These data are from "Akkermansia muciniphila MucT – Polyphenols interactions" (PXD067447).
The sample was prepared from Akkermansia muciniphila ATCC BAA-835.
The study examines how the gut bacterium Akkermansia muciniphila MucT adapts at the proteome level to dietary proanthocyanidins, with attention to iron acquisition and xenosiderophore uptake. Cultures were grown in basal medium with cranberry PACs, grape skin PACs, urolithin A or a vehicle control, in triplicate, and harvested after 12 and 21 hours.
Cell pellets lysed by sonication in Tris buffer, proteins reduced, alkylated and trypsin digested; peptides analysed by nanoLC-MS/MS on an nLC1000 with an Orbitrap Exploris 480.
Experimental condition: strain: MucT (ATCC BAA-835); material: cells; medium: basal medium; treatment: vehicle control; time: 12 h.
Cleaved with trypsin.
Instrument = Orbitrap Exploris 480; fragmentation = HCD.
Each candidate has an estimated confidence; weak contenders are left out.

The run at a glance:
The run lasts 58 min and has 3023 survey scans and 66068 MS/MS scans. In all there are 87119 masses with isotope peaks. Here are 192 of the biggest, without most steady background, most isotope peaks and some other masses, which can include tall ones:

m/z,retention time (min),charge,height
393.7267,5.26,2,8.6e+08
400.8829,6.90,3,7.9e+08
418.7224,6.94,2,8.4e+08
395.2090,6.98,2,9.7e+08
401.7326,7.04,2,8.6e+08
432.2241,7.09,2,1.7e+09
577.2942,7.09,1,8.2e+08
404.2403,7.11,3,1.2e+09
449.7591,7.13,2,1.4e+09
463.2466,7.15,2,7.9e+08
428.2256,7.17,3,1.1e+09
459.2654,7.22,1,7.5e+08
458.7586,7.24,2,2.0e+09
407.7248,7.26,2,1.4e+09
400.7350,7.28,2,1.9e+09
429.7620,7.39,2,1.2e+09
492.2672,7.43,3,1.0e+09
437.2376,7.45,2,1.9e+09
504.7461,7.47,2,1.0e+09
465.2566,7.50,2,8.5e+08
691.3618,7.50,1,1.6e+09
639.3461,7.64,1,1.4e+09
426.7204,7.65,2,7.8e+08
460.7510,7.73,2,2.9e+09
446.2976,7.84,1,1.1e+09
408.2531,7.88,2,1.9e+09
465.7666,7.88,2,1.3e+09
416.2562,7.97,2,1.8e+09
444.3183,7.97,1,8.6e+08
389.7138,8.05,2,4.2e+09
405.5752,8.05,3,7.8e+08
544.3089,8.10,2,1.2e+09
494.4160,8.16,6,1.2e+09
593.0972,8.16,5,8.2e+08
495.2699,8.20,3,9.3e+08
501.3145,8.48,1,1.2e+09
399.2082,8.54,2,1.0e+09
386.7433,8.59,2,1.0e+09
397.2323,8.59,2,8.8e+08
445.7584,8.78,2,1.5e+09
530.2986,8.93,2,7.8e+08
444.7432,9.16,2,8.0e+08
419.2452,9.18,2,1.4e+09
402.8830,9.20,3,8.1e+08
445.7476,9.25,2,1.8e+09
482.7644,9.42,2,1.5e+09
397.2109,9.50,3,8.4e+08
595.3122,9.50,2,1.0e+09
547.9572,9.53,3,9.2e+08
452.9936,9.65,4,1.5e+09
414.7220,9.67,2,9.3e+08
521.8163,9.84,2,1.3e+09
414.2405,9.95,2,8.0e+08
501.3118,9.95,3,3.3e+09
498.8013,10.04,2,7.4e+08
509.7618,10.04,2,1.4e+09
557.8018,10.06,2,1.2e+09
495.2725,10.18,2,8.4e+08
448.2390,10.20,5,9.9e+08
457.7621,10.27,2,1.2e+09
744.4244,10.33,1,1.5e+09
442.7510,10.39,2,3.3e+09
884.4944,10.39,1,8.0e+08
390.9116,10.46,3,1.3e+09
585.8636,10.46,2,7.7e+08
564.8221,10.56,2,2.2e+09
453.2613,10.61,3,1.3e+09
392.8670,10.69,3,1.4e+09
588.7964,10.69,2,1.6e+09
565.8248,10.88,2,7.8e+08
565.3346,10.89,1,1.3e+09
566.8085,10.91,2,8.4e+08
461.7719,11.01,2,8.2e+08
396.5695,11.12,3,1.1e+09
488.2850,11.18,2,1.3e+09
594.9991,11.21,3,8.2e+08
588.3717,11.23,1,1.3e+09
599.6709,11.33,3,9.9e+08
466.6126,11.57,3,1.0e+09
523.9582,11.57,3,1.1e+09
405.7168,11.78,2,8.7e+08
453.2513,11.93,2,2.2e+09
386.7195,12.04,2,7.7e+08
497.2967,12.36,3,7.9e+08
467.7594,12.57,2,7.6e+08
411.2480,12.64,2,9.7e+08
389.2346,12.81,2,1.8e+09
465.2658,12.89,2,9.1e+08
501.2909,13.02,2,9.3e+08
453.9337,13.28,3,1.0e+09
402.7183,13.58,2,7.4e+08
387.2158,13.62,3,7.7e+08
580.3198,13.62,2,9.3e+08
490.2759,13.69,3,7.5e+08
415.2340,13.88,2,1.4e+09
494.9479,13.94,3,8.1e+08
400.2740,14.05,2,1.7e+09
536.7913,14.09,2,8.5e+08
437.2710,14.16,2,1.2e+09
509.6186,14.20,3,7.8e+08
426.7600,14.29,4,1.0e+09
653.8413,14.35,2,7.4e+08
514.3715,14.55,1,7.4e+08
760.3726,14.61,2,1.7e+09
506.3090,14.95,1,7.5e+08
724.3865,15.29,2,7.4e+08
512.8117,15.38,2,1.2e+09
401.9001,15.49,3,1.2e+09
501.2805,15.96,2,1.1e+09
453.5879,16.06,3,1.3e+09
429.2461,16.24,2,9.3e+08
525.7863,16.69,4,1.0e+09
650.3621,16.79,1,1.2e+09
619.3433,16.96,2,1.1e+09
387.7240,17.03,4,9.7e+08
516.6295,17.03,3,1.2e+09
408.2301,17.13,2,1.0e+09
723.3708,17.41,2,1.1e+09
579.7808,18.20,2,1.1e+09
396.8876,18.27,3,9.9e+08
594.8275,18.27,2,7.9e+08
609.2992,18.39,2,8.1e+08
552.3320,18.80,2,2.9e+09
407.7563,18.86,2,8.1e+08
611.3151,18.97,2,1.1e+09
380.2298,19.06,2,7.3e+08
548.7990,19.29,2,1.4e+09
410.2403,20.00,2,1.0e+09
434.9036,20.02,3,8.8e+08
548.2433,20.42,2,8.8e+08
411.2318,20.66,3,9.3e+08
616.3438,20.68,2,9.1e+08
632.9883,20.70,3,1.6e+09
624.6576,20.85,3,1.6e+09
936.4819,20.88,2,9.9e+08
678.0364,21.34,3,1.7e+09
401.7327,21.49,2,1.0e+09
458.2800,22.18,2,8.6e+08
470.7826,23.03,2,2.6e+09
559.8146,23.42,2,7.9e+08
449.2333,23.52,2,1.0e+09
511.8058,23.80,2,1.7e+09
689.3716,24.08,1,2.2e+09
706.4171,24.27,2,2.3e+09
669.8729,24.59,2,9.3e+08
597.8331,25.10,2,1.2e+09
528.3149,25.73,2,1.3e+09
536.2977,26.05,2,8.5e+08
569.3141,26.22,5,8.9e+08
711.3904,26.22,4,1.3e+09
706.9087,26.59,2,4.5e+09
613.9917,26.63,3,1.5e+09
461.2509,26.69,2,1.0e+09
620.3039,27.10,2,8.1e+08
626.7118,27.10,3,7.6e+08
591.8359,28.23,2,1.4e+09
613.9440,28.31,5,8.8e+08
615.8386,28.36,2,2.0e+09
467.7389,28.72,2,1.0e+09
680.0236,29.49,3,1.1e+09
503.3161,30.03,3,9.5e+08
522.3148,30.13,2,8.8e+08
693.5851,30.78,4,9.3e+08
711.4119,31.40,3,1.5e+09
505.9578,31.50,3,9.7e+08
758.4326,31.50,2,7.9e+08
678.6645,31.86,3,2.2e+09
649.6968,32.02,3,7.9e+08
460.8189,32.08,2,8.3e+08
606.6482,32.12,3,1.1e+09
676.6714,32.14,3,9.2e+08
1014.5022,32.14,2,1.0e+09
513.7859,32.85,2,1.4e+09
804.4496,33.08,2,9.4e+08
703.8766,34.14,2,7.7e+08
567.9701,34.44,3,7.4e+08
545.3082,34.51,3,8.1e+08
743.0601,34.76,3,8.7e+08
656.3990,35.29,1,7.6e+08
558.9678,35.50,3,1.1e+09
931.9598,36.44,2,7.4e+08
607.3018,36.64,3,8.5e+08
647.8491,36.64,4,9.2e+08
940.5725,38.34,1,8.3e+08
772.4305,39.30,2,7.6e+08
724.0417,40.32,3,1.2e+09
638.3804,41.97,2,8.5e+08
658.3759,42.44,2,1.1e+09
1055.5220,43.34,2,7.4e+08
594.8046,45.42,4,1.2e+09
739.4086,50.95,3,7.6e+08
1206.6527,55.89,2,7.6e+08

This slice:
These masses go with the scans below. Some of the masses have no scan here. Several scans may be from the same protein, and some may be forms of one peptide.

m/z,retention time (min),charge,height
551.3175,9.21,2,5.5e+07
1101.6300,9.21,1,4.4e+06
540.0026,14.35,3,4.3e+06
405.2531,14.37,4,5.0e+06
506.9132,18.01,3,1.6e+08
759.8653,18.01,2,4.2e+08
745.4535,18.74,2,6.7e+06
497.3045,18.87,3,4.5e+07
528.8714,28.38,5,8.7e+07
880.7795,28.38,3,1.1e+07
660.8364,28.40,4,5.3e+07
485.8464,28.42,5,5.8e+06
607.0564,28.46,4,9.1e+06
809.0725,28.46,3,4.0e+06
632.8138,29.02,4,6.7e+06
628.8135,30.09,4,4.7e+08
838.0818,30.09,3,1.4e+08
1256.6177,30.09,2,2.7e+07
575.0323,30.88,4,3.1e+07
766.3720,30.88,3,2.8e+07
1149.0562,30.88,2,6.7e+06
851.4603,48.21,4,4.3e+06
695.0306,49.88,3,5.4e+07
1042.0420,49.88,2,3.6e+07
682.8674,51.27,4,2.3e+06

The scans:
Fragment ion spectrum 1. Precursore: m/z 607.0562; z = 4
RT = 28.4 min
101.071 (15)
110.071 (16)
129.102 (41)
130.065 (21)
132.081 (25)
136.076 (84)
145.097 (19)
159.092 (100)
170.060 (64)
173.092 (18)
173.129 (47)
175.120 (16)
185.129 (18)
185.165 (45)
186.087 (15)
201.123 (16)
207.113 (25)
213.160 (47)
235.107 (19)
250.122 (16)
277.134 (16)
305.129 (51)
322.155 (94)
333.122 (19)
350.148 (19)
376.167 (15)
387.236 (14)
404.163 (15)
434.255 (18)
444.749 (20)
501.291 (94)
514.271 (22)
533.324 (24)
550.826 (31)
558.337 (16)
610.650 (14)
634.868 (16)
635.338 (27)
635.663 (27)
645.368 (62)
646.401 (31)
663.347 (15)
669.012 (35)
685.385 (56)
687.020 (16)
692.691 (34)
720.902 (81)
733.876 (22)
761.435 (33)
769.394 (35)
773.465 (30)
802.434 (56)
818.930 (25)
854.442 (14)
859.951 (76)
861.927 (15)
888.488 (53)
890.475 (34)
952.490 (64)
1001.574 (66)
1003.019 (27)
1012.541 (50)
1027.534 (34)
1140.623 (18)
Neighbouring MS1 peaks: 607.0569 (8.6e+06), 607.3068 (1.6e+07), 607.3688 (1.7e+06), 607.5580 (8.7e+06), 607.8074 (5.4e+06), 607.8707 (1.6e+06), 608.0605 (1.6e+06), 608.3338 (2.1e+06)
Potential peptides:
1) WYATGQDYATKLHEDLVMRK, probability 99%
What each peak is: 159.092 = imm(W), 322.155 = a2, 136.076 = imm(Y), 720.902 = y12^2, 859.951 = y14^2, 952.490 = y16^2, 685.385 = y11^2, 802.434 = y13^2, 213.160 = int(LV), 185.165 = int(LV-28), 129.102 = y1-18, 669.012 = y17^3, 1027.534 = y8, 692.691 = y18^3, 890.475 = y7, 761.435 = y6, 646.401 = y5, 1003.019 = y17^2, 635.338 = y16^3, 207.113 = int(YA-28), 533.324 = y4, 514.271 = y8^2, 145.097 = int(AT-28), 350.148 = b2, 235.107 = int(YA), 173.092 = int(AT), 434.255 = y3, 1140.623 = y9, 110.071 = imm(H), 634.868 = y10^2, 101.071 = imm(Q), 186.087 = int(GQ)

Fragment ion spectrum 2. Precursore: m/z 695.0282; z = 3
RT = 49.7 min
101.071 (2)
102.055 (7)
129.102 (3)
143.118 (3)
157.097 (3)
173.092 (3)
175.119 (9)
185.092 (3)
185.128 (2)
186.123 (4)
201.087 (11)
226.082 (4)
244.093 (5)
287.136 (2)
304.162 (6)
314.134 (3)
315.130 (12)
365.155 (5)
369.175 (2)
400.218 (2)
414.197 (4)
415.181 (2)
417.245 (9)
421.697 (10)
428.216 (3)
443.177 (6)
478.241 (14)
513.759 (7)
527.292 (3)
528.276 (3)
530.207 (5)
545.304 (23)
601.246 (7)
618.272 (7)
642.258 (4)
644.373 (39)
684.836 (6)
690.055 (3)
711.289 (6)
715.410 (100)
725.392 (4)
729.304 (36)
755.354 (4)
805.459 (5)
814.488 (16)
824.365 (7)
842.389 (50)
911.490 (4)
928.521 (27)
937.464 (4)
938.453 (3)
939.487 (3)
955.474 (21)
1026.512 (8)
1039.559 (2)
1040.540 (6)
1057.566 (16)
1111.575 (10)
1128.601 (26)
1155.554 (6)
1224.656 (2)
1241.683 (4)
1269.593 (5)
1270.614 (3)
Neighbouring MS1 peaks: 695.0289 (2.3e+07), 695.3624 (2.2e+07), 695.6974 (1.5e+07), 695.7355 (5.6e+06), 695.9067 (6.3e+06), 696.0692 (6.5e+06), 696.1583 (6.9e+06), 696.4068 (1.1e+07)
Potential peptides:
1) SPETDAQLIAENVAVQLER, probability 98%
What each peak is: 715.410 = y6, 842.389 = b8, 644.373 = y5, 729.304 = b7, 928.521 = y8, 1128.601 = y10, 545.304 = y4, 955.474 = b9, 1057.566 = y9, 315.130 = int(DAQ), 201.087 = int(AE), 1111.575 = y10-17, 175.119 = y1, 417.245 = y3, 1026.512 = b10, 102.055 = imm(E), 601.246 = b6, 1155.554 = b11, 304.162 = y2, 711.289 = b7-18, 1040.540 = y9-17, 443.177 = int(PETD), 1269.593 = b12, 530.207 = b5, 244.093 = int(EN), 937.464 = b9-18, 911.490 = y8-17, 226.082 = int(EN-18), 414.197 = int(AENV), 1241.683 = y11, 428.216 = int(DAQL), 157.097 = a2, 527.292 = y4-18, 173.092 = int(AE-28), 185.092 = b2, 528.276 = y4-17, 314.134 = b3, 938.453 = b9-17, 400.218 = y3-17, 185.128 = int(IA), 415.181 = b4, 1039.559 = y9-18, 101.071 = imm(Q), 287.136 = y2-17, 1224.656 = y11-17

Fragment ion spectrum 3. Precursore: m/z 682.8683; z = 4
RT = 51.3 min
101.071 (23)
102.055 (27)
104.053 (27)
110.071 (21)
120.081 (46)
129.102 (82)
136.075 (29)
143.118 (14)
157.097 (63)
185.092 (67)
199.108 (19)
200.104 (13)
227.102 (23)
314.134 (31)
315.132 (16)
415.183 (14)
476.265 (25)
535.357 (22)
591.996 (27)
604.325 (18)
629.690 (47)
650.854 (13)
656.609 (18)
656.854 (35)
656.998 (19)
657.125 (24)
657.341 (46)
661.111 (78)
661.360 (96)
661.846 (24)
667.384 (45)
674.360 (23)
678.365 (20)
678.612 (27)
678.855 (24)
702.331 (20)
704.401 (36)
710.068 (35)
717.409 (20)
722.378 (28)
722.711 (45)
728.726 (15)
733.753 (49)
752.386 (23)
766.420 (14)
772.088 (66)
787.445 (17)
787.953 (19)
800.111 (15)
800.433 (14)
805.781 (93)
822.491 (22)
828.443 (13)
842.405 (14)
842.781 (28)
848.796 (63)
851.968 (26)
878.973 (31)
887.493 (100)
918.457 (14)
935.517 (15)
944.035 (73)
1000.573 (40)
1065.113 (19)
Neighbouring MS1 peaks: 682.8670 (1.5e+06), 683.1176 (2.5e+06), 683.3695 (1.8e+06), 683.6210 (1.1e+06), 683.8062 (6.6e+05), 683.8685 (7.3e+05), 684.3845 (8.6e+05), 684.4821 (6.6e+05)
Relative to scan 2, this peptide measures about 645.38 Da heavier. Shared peaks include that scan's b2, b3, b4 and b8.
Potential peptides:
1) SPETDAQLIAENVAVQLERRVSFR, probability 90%
What each peak is: 887.493 = y15^2, 661.360 = y23^4+i, 805.781 = y21^3, 661.111 = y23^4, 944.035 = y16^2, 185.092 = b2, 772.088 = y20^3, 848.796 = y22^3, 157.097 = a2, 733.753 = y19^3, 629.690 = y16^3, 120.081 = imm(F), 667.384 = y17^3, 1000.573 = y17^2, 710.068 = y18^3, 314.134 = b3, 878.973 = y15-17^2, 678.612 = precursor-17^4, 102.055 = imm(E), 591.996 = y15^3, 851.968 = y14^2, 227.102 = int(PE), 101.071 = imm(Q), 678.365 = precursor-18^4, 787.953 = y13^2+i, 199.108 = int(PE-28), 787.445 = y13^2, 315.132 = int(DAQ), 935.517 = y16-17^2, 415.183 = b4, 842.405 = b8, 200.104 = int(AQ)

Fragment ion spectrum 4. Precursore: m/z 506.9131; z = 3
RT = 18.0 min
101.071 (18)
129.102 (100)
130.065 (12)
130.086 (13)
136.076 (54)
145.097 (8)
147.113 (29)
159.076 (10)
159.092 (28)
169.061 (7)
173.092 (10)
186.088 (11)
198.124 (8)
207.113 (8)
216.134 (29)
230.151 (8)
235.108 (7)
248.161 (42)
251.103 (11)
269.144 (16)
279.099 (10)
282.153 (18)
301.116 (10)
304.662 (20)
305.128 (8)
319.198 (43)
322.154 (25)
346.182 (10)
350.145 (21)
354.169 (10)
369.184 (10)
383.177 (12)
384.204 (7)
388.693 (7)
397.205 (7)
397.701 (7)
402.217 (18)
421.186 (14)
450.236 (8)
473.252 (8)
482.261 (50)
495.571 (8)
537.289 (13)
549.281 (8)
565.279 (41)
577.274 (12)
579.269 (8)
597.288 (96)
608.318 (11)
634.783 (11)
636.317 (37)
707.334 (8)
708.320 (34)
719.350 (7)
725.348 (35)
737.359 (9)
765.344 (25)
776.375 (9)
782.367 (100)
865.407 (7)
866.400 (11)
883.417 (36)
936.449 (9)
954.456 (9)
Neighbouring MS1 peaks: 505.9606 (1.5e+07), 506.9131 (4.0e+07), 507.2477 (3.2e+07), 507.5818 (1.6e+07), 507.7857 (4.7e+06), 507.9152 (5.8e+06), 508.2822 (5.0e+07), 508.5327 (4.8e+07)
Potential peptides:
1) SKWYATGQDYATK, probability 99%
What each peak is: 129.102 = y1-18, 782.367 = y7, 597.288 = y5, 136.076 = imm(Y), 482.261 = y4, 319.198 = y3, 248.161 = y2, 565.279 = b4, 636.317 = b5, 883.417 = y8, 725.348 = y6, 708.320 = y6-17, 147.113 = y1, 216.134 = b2, 159.092 = imm(W), 765.344 = y7-17, 402.217 = b3, 101.071 = imm(Q), 421.186 = int(WYA), 130.086 = y1-17, 383.177 = y7-17^2, 186.088 = int(GQ), 251.103 = int(DY-28), 608.318 = a5, 866.400 = y8-17, 301.116 = int(GQD), 173.092 = int(AT), 354.169 = y6-18^2, 159.076 = int(TG), 369.184 = b6^2, 279.099 = int(DY), 737.359 = b6, 936.449 = y9-18, 954.456 = y9, 776.375 = b7-18, 230.151 = y2-18, 207.113 = int(YA-28), 707.334 = y6-18, 549.281 = int(KWYA), 145.097 = int(AT-28), 198.124 = b2-18, 865.407 = y8-18, 388.693 = b7-18^2, 719.350 = b6-18, 235.108 = int(YA), 397.701 = b7^2, 384.204 = b3-18

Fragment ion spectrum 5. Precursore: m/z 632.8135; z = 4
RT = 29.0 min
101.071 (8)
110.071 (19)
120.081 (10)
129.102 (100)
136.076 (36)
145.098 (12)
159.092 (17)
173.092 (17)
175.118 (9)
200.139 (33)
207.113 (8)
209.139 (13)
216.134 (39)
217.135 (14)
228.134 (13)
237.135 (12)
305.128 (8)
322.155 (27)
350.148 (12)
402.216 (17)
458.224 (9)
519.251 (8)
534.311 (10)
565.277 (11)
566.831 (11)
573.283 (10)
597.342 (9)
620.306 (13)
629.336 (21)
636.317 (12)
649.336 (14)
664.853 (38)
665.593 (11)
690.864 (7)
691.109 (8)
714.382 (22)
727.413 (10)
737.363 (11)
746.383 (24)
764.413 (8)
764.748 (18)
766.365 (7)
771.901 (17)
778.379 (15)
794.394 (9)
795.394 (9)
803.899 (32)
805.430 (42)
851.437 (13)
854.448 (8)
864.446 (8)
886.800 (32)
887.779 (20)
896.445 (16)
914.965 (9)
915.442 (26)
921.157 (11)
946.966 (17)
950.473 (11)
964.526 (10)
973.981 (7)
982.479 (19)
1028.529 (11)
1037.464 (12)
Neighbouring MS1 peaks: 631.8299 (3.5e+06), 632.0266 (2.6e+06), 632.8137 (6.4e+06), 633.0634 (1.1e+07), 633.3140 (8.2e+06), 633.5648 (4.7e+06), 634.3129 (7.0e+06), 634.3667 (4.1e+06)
Against scan 4, this peptide measures about 1009.51 Da heavier. The peaks in common include that scan's b2, b3, b4, b5 and b6.
Potential peptides:
1) SKWYATGQDYATKLHEDLVM(+15.99)R, probability 99%
What each peak is: 216.134 = b2, 664.853 = y11^2, 136.076 = imm(Y), 803.899 = y13^2, 322.155 = y2, 915.442 = y7, 746.383 = y12^2, 714.382 = y6-64, 629.336 = y10^2, 982.479 = y17^2, 110.071 = imm(H), 402.216 = b3, 173.092 = int(AT), 159.092 = imm(W), 946.966 = y16^2, 771.901 = y13-64^2, 896.445 = y15^2, 778.379 = y6, 649.336 = y5, 851.437 = y7-64, 1037.464 = b9, 636.317 = b5, 350.148 = int(WY), 145.098 = int(AT-28), 565.277 = b4, 1028.529 = y8, 737.363 = b6, 964.526 = y8-64, 534.311 = y4, 175.118 = y1, 458.224 = y7^2, 914.965 = y16-64^2, 795.394 = y13-17^2, 794.394 = b7, 864.446 = y15-64^2, 101.071 = imm(Q), 305.128 = y2-17, 973.981 = y17-17^2

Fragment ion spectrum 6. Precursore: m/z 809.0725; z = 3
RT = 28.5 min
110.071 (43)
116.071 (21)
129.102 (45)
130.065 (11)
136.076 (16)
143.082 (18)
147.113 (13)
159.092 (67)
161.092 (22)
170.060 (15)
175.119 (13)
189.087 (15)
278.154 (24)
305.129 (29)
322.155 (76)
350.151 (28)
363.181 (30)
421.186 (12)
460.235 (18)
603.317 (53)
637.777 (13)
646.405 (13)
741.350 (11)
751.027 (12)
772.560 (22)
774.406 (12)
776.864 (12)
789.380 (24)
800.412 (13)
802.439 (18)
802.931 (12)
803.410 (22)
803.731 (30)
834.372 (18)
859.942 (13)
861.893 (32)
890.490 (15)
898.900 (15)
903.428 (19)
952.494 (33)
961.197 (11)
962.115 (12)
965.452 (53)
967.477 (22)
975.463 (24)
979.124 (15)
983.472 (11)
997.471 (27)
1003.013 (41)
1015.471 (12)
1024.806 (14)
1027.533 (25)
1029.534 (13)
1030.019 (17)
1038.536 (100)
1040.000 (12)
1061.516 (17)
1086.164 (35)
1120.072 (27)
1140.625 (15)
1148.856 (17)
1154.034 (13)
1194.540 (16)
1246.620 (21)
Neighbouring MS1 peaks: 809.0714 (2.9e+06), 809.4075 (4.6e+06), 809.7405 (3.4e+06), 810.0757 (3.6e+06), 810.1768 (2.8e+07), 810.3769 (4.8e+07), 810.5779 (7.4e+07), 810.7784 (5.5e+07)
Same neutral mass as scan 1, in a different charge state and at about the same time. Recurring here: that scan's y5, y7, y8, y9, y13^2, y14^2, y16^2 and y17^2.
Potential peptides:
1) WYATGQDYATKLHEDLVMRK, probability 99%
What each peak is: 1038.536 = y18^2, 322.155 = a2, 159.092 = imm(W), 129.102 = y1-18, 110.071 = imm(H), 1003.013 = y17^2, 952.494 = y16^2, 350.151 = b2, 1120.072 = y19^2, 1027.533 = y8, 803.410 = precursor-17^3, 802.439 = y13^2, 1030.019 = y18-17^2, 136.076 = imm(Y), 890.490 = y7, 1140.625 = y9, 147.113 = y1, 646.405 = y5, 859.942 = y14^2, 1029.534 = y18-18^2, 421.186 = b3

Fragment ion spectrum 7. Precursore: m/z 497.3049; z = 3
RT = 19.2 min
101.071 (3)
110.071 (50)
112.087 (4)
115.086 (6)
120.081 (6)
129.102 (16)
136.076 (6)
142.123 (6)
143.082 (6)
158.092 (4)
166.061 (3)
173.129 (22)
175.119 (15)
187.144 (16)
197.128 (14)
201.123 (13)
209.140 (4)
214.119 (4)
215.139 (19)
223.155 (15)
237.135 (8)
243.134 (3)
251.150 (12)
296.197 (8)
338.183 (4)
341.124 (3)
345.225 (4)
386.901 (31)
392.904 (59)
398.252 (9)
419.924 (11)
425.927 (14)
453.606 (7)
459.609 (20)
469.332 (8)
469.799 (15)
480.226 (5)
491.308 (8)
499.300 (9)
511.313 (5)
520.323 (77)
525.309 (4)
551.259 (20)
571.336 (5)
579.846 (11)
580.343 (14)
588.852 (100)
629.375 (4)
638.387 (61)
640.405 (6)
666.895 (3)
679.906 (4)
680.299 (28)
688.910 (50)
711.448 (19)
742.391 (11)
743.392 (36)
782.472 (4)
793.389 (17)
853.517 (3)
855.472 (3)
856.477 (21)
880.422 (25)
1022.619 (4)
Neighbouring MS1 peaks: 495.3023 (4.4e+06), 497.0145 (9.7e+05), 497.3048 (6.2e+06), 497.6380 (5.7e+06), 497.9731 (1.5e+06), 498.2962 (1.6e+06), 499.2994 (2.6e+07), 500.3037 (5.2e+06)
Potential peptides:
1) ITVHTARPGLVIGR, probability 99%
What each peak is: 588.852 = y11^2, 520.323 = y10^2, 638.387 = y12^2, 392.904 = y11^3, 688.910 = y13^2, 110.071 = imm(H), 459.609 = y13^3, 711.448 = y7, 215.139 = b2, 187.144 = a2, 469.799 = y9^2, 175.119 = y1, 580.343 = y11-17^2, 425.927 = y12^3, 197.128 = b2-18, 579.846 = y11-18^2, 296.197 = b3-18, 237.135 = int(VH), 511.313 = y10-18^2, 338.183 = int(TVH), 112.087 = imm(R-17), 629.375 = y12-18^2, 345.225 = y3, 158.092 = y1-17, 1022.619 = y10-17, 209.140 = int(VH-28), 679.906 = y13-18^2
Another precursor seems to contribute: ISIEASSMR/2 at m/z 497.26, with 201.123 = b2, 480.226 = y4, 551.259 = y5, 680.299 = y6, 793.389 = y7, 880.422 = y8

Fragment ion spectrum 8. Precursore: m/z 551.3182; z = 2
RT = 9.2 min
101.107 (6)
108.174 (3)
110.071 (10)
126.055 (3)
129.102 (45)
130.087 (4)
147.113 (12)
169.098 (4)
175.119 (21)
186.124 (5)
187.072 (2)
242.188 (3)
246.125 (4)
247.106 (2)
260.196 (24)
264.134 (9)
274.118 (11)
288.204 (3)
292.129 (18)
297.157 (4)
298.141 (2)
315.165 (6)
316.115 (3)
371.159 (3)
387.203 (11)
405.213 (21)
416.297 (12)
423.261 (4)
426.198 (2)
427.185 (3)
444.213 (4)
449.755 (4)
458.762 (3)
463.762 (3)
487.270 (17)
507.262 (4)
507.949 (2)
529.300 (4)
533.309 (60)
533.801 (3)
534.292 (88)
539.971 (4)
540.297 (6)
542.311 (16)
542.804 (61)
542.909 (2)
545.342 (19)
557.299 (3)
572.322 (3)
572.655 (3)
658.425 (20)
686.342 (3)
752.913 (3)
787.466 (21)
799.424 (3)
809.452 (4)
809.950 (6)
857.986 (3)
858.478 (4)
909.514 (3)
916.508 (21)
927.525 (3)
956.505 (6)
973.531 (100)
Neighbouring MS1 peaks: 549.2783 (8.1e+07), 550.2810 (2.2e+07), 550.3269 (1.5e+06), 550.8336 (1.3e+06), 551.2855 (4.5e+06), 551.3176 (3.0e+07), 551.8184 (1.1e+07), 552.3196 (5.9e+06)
Potential peptides:
1) KGEEIEKIR, probability 99%
What each peak is: 973.531 = y8, 542.804 = precursor-17^2, 787.466 = y6, 175.119 = y1, 916.508 = y7, 658.425 = y5, 545.342 = y4, 487.270 = y8^2, 542.311 = precursor-18^2, 416.297 = y3, 315.165 = b3, 101.107 = a1, 956.505 = y8-17, 186.124 = b2, 169.098 = b2-17, 449.755 = y7-18^2, 529.300 = a5, 297.157 = b3-18, 444.213 = b4, 927.525 = b8, 686.342 = b6, 242.188 = int(KI), 427.185 = b4-17, 909.514 = b8-18, 458.762 = y7^2, 288.204 = y2, 557.299 = b5, 316.115 = int(GEE), 426.198 = b4-18, 298.141 = b3-17, 187.072 = int(GE)

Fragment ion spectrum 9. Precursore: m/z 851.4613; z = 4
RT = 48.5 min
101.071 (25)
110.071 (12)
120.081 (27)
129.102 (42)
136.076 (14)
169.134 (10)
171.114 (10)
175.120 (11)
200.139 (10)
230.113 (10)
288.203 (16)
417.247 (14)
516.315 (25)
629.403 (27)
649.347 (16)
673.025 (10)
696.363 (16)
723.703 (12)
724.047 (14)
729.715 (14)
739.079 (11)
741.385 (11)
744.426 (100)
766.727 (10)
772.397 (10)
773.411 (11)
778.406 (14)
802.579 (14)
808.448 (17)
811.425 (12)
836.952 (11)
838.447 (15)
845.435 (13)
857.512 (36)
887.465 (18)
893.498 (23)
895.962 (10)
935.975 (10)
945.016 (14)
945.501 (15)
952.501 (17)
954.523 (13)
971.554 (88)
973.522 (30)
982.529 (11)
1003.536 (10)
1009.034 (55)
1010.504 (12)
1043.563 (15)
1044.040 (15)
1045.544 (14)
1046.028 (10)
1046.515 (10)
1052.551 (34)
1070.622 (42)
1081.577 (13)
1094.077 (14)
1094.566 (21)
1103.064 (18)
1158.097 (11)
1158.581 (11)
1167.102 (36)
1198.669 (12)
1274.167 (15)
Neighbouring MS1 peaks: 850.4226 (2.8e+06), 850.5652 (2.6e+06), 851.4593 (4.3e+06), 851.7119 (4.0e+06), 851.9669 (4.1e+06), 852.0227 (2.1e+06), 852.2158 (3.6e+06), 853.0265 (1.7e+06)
Potential peptides:
1) KGEEIEKIRQYLQGLCGASTQVNIDIVEIR, probability 99%
What each peak is: 744.426 = y6, 971.554 = y8, 1009.034 = b18^2, 1070.622 = y9, 1167.102 = b21^2, 857.512 = y7, 1052.551 = b19^2, 973.522 = b17^2, 629.403 = y5, 101.071 = imm(Q), 516.315 = y4, 893.498 = b15^2, 1094.566 = b20-17^2, 1103.064 = b20^2, 808.448 = b13^2, 649.347 = b17^3, 288.203 = y2, 1044.040 = b19-17^2, 417.247 = y3, 1094.077 = b20-18^2, 778.406 = b21^3, 136.076 = imm(Y), 954.523 = y8-17, 811.425 = b22^3, 175.120 = y1, 1158.581 = b21-17^2, 836.952 = b14^2, 1158.097 = b21-18^2, 171.114 = int(GL), 230.113 = int(TQ), 673.025 = b18^3

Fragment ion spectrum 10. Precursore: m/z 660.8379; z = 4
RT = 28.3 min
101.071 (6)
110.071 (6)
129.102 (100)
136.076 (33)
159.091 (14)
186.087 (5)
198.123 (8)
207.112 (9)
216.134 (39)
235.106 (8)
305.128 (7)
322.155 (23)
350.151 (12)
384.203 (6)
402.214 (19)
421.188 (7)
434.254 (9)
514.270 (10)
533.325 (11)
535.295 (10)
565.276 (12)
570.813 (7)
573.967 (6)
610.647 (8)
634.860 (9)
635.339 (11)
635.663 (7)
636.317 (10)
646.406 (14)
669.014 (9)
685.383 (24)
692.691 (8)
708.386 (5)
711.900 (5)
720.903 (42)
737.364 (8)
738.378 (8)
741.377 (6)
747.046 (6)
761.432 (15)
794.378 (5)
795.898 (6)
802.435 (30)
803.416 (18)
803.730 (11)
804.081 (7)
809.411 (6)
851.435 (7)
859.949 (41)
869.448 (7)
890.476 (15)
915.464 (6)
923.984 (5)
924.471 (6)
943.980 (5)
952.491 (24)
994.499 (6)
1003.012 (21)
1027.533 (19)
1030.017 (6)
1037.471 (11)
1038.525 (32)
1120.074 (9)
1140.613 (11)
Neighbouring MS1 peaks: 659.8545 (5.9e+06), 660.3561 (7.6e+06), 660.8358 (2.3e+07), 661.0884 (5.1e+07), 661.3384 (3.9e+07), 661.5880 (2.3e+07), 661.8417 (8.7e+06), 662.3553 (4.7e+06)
Relative to scan 1, the neutral mass is about 215.13 Da heavier. Shared peaks include scan 1's y11^2, y12^2, y13^2, y14^2, y16^2, y17^2, y17^3 and y18^3. Shifted by that mass: that scan's b2 to 565.276 (b4 here).
Potential peptides:
1) SKWYATGQDYATKLHEDLVMRK, probability 99%
What each peak is: 129.102 = y1-18, 720.903 = y12^2, 859.949 = y14^2, 216.134 = b2, 136.076 = imm(Y), 1038.525 = y18^2, 802.435 = y13^2, 952.491 = y16^2, 685.383 = y11^2, 322.155 = int(WY-28), 1003.012 = y17^2, 402.214 = b3, 1027.533 = y8, 890.476 = y7, 761.432 = y6, 159.091 = imm(W), 646.406 = y5, 350.151 = int(WY), 565.276 = b4, 533.325 = y4, 1140.613 = y9, 1037.471 = b9, 514.270 = y8^2, 636.317 = b5, 535.295 = y13^3, 434.254 = y3, 207.112 = int(YA-28), 669.014 = y17^3, 634.860 = y10^2, 1120.074 = y19^2, 198.123 = b2-18, 737.364 = b6, 692.691 = y18^3, 235.106 = int(YA), 570.813 = y9^2, 421.188 = int(WYA), 851.435 = y14-17^2, 747.046 = y19^3, 915.464 = y15-17^2, 994.499 = y17-17^2, 101.071 = imm(Q), 1030.017 = y18-17^2, 110.071 = imm(H), 384.203 = b3-18, 711.900 = y12-18^2, 794.378 = b7, 943.980 = y16-17^2, 186.087 = int(GQ), 923.984 = y15^2

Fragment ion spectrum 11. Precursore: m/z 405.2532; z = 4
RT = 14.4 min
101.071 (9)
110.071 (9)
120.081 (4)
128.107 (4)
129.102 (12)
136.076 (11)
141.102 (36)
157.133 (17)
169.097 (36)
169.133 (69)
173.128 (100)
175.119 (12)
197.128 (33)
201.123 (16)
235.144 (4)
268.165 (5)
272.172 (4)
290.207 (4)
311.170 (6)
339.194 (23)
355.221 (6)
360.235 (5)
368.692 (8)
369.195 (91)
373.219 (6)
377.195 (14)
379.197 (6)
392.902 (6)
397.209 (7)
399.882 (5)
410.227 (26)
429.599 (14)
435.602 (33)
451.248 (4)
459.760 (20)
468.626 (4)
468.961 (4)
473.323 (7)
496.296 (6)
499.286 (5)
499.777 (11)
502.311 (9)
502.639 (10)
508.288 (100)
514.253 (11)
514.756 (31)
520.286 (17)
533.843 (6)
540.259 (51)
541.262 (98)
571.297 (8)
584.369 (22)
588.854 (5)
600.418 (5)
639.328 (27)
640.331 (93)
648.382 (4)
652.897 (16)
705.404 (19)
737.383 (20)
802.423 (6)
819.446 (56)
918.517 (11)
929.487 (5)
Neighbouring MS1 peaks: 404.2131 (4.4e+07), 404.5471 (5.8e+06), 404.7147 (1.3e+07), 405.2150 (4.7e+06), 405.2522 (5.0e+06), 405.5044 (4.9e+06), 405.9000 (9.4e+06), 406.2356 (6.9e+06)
Against scan 7, the neutral mass is about 128.09 Da heavier. Shifted by that mass, divided by the ion's charge: that scan's y3 to 473.323 (y4 here), y9^2 to 533.843 (y10^2 here), y10^2 to 584.369 (y11^2 here), y11^2 to 652.897 (y12^2 here), y11^3 to 435.602 (y12^3 here).
Potential peptides:
1) ITVHTARPGLVIGRK, probability 90%
What each peak is: 435.602 = y12^3, 197.128 = b2-18, 584.369 = y11^2, 652.897 = y12^2, 129.102 = y1-18, 110.071 = imm(H), 502.311 = y14^3, 473.323 = y4, 533.843 = y10^2, 360.235 = y3, 468.961 = y13^3+i, 468.626 = y13^3
Another precursor seems to contribute: TVPVNGKFTPR/3 at m/z 405.90, with 175.119 = y1, 201.123 = b2, 272.172 = y2, 373.219 = y3, 520.286 = y4, 648.382 = y5, 705.404 = y6, 819.446 = y7, 918.517 = y8

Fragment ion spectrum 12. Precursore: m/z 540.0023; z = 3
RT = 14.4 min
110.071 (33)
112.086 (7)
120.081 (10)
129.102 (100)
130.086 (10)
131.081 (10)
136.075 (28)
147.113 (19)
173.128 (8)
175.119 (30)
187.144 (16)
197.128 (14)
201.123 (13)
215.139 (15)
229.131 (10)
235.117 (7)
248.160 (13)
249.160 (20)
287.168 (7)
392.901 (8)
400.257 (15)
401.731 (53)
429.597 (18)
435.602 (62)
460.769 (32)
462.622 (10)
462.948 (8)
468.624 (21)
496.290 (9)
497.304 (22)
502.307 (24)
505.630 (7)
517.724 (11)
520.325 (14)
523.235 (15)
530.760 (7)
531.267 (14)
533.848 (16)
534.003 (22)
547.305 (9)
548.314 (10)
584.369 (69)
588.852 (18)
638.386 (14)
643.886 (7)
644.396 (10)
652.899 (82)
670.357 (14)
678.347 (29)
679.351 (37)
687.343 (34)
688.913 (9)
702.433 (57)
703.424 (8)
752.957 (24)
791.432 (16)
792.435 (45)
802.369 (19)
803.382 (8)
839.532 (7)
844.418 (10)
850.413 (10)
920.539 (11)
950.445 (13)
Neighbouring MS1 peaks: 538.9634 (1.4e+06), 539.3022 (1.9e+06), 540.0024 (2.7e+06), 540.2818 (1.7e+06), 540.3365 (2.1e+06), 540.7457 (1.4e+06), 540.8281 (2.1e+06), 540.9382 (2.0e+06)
Same neutral mass as scan 11, at another charge and at about the same time. The peaks in common include scan 11's y10^2, y11^2, y12^2, y12^3, y13^3 and y14^3.
Potential peptides:
1) ITVHTARPGLVIGRK, probability 99%
What each peak is: 129.102 = y1-18, 652.899 = y12^2, 584.369 = y11^2, 435.602 = y12^3, 702.433 = y13^2, 110.071 = imm(H), 502.307 = y14^3, 752.957 = y14^2, 534.003 = precursor-18^3, 468.624 = y13^3, 147.113 = y1, 187.144 = a2, 533.848 = y10^2, 215.139 = b2, 197.128 = b2-18, 130.086 = y1-17, 112.086 = imm(R-17)
Another precursor seems to contribute: SAKIMGEITK/2 at m/z 539.30, with 248.160 = y2, 400.257 = b4, 547.305 = y5, 678.347 = y6, 791.432 = y7

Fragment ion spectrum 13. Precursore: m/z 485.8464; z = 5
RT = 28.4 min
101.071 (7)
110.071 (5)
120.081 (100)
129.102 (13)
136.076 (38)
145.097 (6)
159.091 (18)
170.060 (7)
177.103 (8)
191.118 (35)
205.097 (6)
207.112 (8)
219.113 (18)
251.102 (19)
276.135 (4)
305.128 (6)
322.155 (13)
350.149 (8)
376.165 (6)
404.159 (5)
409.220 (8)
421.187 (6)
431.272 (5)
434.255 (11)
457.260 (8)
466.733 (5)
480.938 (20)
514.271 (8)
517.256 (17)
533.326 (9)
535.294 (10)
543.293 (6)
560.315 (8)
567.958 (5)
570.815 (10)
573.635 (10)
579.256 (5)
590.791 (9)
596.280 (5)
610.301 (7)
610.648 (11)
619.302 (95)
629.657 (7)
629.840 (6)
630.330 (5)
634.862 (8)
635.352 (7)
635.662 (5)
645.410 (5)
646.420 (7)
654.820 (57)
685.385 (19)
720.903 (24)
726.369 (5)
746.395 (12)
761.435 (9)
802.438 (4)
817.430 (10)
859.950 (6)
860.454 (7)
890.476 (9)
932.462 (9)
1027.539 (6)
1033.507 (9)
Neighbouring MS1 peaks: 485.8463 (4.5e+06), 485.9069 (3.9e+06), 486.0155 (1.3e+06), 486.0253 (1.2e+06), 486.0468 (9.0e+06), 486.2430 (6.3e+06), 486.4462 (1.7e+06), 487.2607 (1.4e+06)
The same neutral mass as scan 6, at another charge and at about the same time. The peaks in common include that scan's b2, b3, y7, y8, y13^2 and y14^2.
Potential peptides:
1) WYATGQDYATKLHEDLVMRK, probability 99%
What each peak is: 136.076 = imm(Y), 720.903 = y12^2, 480.938 = y12^3, 685.385 = y11^2, 159.091 = imm(W), 129.102 = y1-18, 322.155 = a2, 434.255 = y3, 535.294 = y13^3, 570.815 = y9^2, 573.635 = y14^3, 761.435 = y6, 890.476 = y7, 533.326 = y4, 350.149 = b2, 514.271 = y8^2, 634.862 = y10^2, 457.260 = y11^3, 101.071 = imm(Q), 860.454 = y14^2+i, 421.187 = b3, 1027.539 = y8, 859.950 = y14^2, 110.071 = imm(H), 579.256 = b5, 802.438 = y13^2
Another precursor seems to contribute: FAGFTDAWERQK/3 at m/z 485.91, with 219.113 = b2, 276.135 = b3, 431.272 = y3, 560.315 = y4, 746.395 = y5, 817.430 = y6, 932.462 = y7, 1033.507 = y8

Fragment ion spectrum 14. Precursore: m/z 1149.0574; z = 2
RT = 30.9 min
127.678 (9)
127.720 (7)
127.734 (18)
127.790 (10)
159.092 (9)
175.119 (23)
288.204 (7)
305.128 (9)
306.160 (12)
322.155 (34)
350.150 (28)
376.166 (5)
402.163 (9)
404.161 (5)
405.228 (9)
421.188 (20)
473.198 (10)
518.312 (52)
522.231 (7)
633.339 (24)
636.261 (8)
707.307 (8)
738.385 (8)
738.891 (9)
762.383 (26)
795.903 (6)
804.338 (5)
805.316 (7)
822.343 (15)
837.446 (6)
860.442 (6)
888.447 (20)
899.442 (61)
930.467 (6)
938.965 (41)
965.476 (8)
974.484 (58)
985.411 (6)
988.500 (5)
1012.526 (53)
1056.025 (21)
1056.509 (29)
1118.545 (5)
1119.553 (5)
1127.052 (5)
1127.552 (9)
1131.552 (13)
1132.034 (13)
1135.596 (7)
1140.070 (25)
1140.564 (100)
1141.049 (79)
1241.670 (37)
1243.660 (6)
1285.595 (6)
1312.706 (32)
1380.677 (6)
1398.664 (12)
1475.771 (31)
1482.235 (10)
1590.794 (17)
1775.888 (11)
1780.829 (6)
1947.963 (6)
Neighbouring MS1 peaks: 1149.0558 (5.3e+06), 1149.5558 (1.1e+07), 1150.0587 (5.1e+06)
Compared with scan 13, this peptide measures about 128.10 Da lighter. The peaks in common include scan 13's b2 and b3. Shifted by that mass: scan 13's y3 to 306.160 (y2 here), y4 to 405.228 (y3 here), y6 to 633.339 (y5 here), y7 to 762.383 (y6 here), y8 to 899.442 (y7 here).
Potential peptides:
1) WYATGQDYATKLHEDLVMR, probability 99%
What each peak is: 899.442 = y7, 974.484 = y17^2, 1012.526 = y8, 518.312 = y4, 938.965 = y16^2, 1241.670 = y10, 322.155 = a2, 1312.706 = y11, 1475.771 = y12, 350.150 = b2, 762.383 = y6, 633.339 = y5, 175.119 = y1, 1056.025 = y18^2, 421.188 = b3, 888.447 = y15^2, 1590.794 = y13, 822.343 = b7, 306.160 = y2, 1398.664 = b12, 1775.888 = y15, 738.891 = y12^2+i, 405.228 = y3, 402.163 = int(TGQD), 159.092 = imm(W), 738.385 = y12^2, 965.476 = y17-18^2, 522.231 = b4, 805.316 = b7-17, 1285.595 = b11, 795.903 = y13^2, 985.411 = b8, 1947.963 = y17, 804.338 = b7-18

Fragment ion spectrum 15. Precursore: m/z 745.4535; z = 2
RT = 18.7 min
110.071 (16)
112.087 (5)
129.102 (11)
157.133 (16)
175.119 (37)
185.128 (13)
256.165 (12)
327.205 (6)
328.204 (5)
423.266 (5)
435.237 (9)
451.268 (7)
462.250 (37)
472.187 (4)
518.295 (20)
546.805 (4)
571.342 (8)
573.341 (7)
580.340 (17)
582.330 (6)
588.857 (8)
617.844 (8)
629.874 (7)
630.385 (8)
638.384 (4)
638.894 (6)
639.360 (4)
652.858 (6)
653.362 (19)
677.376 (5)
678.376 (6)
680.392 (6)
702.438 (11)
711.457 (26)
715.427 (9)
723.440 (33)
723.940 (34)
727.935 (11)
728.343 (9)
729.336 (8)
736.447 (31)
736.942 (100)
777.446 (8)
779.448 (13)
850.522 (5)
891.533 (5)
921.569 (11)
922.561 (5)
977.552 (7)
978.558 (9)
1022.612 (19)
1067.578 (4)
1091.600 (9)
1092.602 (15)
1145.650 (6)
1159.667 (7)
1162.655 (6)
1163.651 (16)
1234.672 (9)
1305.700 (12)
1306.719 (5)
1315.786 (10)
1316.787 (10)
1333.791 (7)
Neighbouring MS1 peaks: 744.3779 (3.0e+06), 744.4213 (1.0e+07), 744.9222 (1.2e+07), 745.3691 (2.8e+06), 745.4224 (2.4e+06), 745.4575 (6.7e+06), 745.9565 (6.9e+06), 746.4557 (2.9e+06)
Same neutral mass as scan 7, at another charge and at about the same time. The peaks in common include scan 7's y1, y7, y11^2 and y12^2.
Potential peptides:
1) ITVHTARPGLVIGR, probability 99%
What each peak is: 736.942 = precursor-17^2, 175.119 = y1, 736.447 = precursor-18^2, 711.457 = y7, 1022.612 = y10-17, 580.340 = y11-17^2, 110.071 = imm(H), 779.448 = b7, 921.569 = y9-17, 1316.787 = b13+i, 1315.786 = b13, 588.857 = y11^2, 629.874 = b12^2, 451.268 = b4, 1159.667 = y11-17, 573.341 = b11^2, 680.392 = y13-17^2, 850.522 = y8-17, 328.204 = y3-17, 112.087 = imm(R-17), 638.384 = y12^2
Another precursor seems to contribute: AIAAANSLVNKPYR/2 at m/z 744.42, with 185.128 = b2, 256.165 = b3, 327.205 = b4, 435.237 = y3, 677.376 = y5

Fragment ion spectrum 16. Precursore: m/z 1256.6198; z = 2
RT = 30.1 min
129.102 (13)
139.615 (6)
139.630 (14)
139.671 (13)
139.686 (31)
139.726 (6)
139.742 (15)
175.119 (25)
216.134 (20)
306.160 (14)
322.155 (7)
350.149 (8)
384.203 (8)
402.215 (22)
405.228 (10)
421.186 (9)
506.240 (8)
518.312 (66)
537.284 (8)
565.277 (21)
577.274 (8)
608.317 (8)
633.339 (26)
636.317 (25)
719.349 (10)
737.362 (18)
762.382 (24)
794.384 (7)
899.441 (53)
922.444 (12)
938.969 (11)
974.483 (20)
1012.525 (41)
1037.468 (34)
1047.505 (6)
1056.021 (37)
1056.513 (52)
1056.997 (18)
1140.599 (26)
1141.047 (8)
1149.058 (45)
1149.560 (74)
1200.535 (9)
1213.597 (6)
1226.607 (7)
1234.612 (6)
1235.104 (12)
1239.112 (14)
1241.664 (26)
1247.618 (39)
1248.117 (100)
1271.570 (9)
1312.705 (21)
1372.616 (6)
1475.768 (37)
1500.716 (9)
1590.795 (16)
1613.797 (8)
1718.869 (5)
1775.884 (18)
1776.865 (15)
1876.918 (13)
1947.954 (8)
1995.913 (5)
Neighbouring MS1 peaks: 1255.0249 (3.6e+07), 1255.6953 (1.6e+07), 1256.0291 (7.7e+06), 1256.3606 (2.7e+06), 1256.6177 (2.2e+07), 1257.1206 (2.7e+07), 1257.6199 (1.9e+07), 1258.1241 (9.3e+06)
Compared with scan 5, the neutral mass is about 16.00 Da lighter. Recurring here: that scan's b2, b3, b4, b5, b6, b7, b9 and y1. Moved by the same mass: scan 5's y2 to 306.160, y4 to 518.312, y5 to 633.339, y6 to 762.382, y7 to 899.441.
Potential peptides:
1) SKWYATGQDYATKLHEDLVMR, probability 99%
What each peak is: 1248.117 = precursor-18^2+i, 1149.560 = y19^2+i, 518.312 = y4, 899.441 = y7, 1149.058 = y19^2, 1012.525 = y8, 1247.618 = precursor-18^2, 1056.021 = y18^2, 1475.768 = y12, 1037.468 = b9, 633.339 = y5, 1241.664 = y10, 636.317 = b5, 175.119 = y1, 762.382 = y6, 402.215 = b3, 565.277 = b4, 1312.705 = y11, 974.483 = y17^2, 216.134 = b2, 1775.884 = y15, 737.362 = b6, 1590.795 = y13, 306.160 = y2, 1876.918 = y16, 922.444 = b8, 938.969 = y16^2, 719.349 = b6-18, 405.228 = y3, 1271.570 = b11, 421.186 = int(WYA), 1500.716 = b13, 1200.535 = b10, 1947.954 = y17, 350.149 = int(WY), 384.203 = b3-18, 1613.797 = b14, 608.317 = a5, 537.284 = a4, 322.155 = int(WY-28), 794.384 = b7, 1047.505 = y18-17^2, 1372.616 = b12

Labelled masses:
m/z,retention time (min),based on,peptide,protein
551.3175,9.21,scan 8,KGEEIEKIR,rpsC
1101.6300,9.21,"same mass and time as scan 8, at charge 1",KGEEIEKIR,rpsC
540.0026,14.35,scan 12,ITVHTARPGLVIGRK,rpsC
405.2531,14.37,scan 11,ITVHTARPGLVIGRK,rpsC
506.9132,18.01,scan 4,SKWYATGQDYATK,rpsC
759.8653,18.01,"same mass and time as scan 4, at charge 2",SKWYATGQDYATK,rpsC
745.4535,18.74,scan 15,ITVHTARPGLVIGR,rpsC
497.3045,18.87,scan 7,ITVHTARPGLVIGR,rpsC
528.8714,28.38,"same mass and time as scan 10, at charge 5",SKWYATGQDYATKLHEDLVMRK,rpsC
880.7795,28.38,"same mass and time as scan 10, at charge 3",SKWYATGQDYATKLHEDLVMRK,rpsC
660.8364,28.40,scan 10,SKWYATGQDYATKLHEDLVMRK,rpsC
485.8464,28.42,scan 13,WYATGQDYATKLHEDLVMRK,rpsC
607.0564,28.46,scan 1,WYATGQDYATKLHEDLVMRK,rpsC
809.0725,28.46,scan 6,WYATGQDYATKLHEDLVMRK,rpsC
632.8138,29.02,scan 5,SKWYATGQDYATKLHEDLVM(+15.99)R,rpsC
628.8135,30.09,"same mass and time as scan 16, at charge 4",SKWYATGQDYATKLHEDLVMR,rpsC
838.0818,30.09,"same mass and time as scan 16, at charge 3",SKWYATGQDYATKLHEDLVMR,rpsC
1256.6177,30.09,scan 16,SKWYATGQDYATKLHEDLVMR,rpsC
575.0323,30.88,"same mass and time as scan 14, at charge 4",WYATGQDYATKLHEDLVMR,rpsC
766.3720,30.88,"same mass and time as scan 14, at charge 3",WYATGQDYATKLHEDLVMR,rpsC
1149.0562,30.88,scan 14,WYATGQDYATKLHEDLVMR,rpsC
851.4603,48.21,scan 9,KGEEIEKIRQYLQGLCGASTQVNIDIVEIR,rpsC
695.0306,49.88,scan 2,SPETDAQLIAENVAVQLER,rpsC
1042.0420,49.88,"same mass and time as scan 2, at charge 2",SPETDAQLIAENVAVQLER,rpsC
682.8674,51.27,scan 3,SPETDAQLIAENVAVQLERRVSFR,rpsC

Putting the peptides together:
- Scans 1, 2, 3, 4, 5, 6, 7, 8, 9, 10, 11, 12, 13, 14, 15 and 16: 11 peptides of Small ribosomal subunit protein uS3 (rpsC, B2UMT3). These scans cover residues 20-41 and 66-133 of its 229 residues.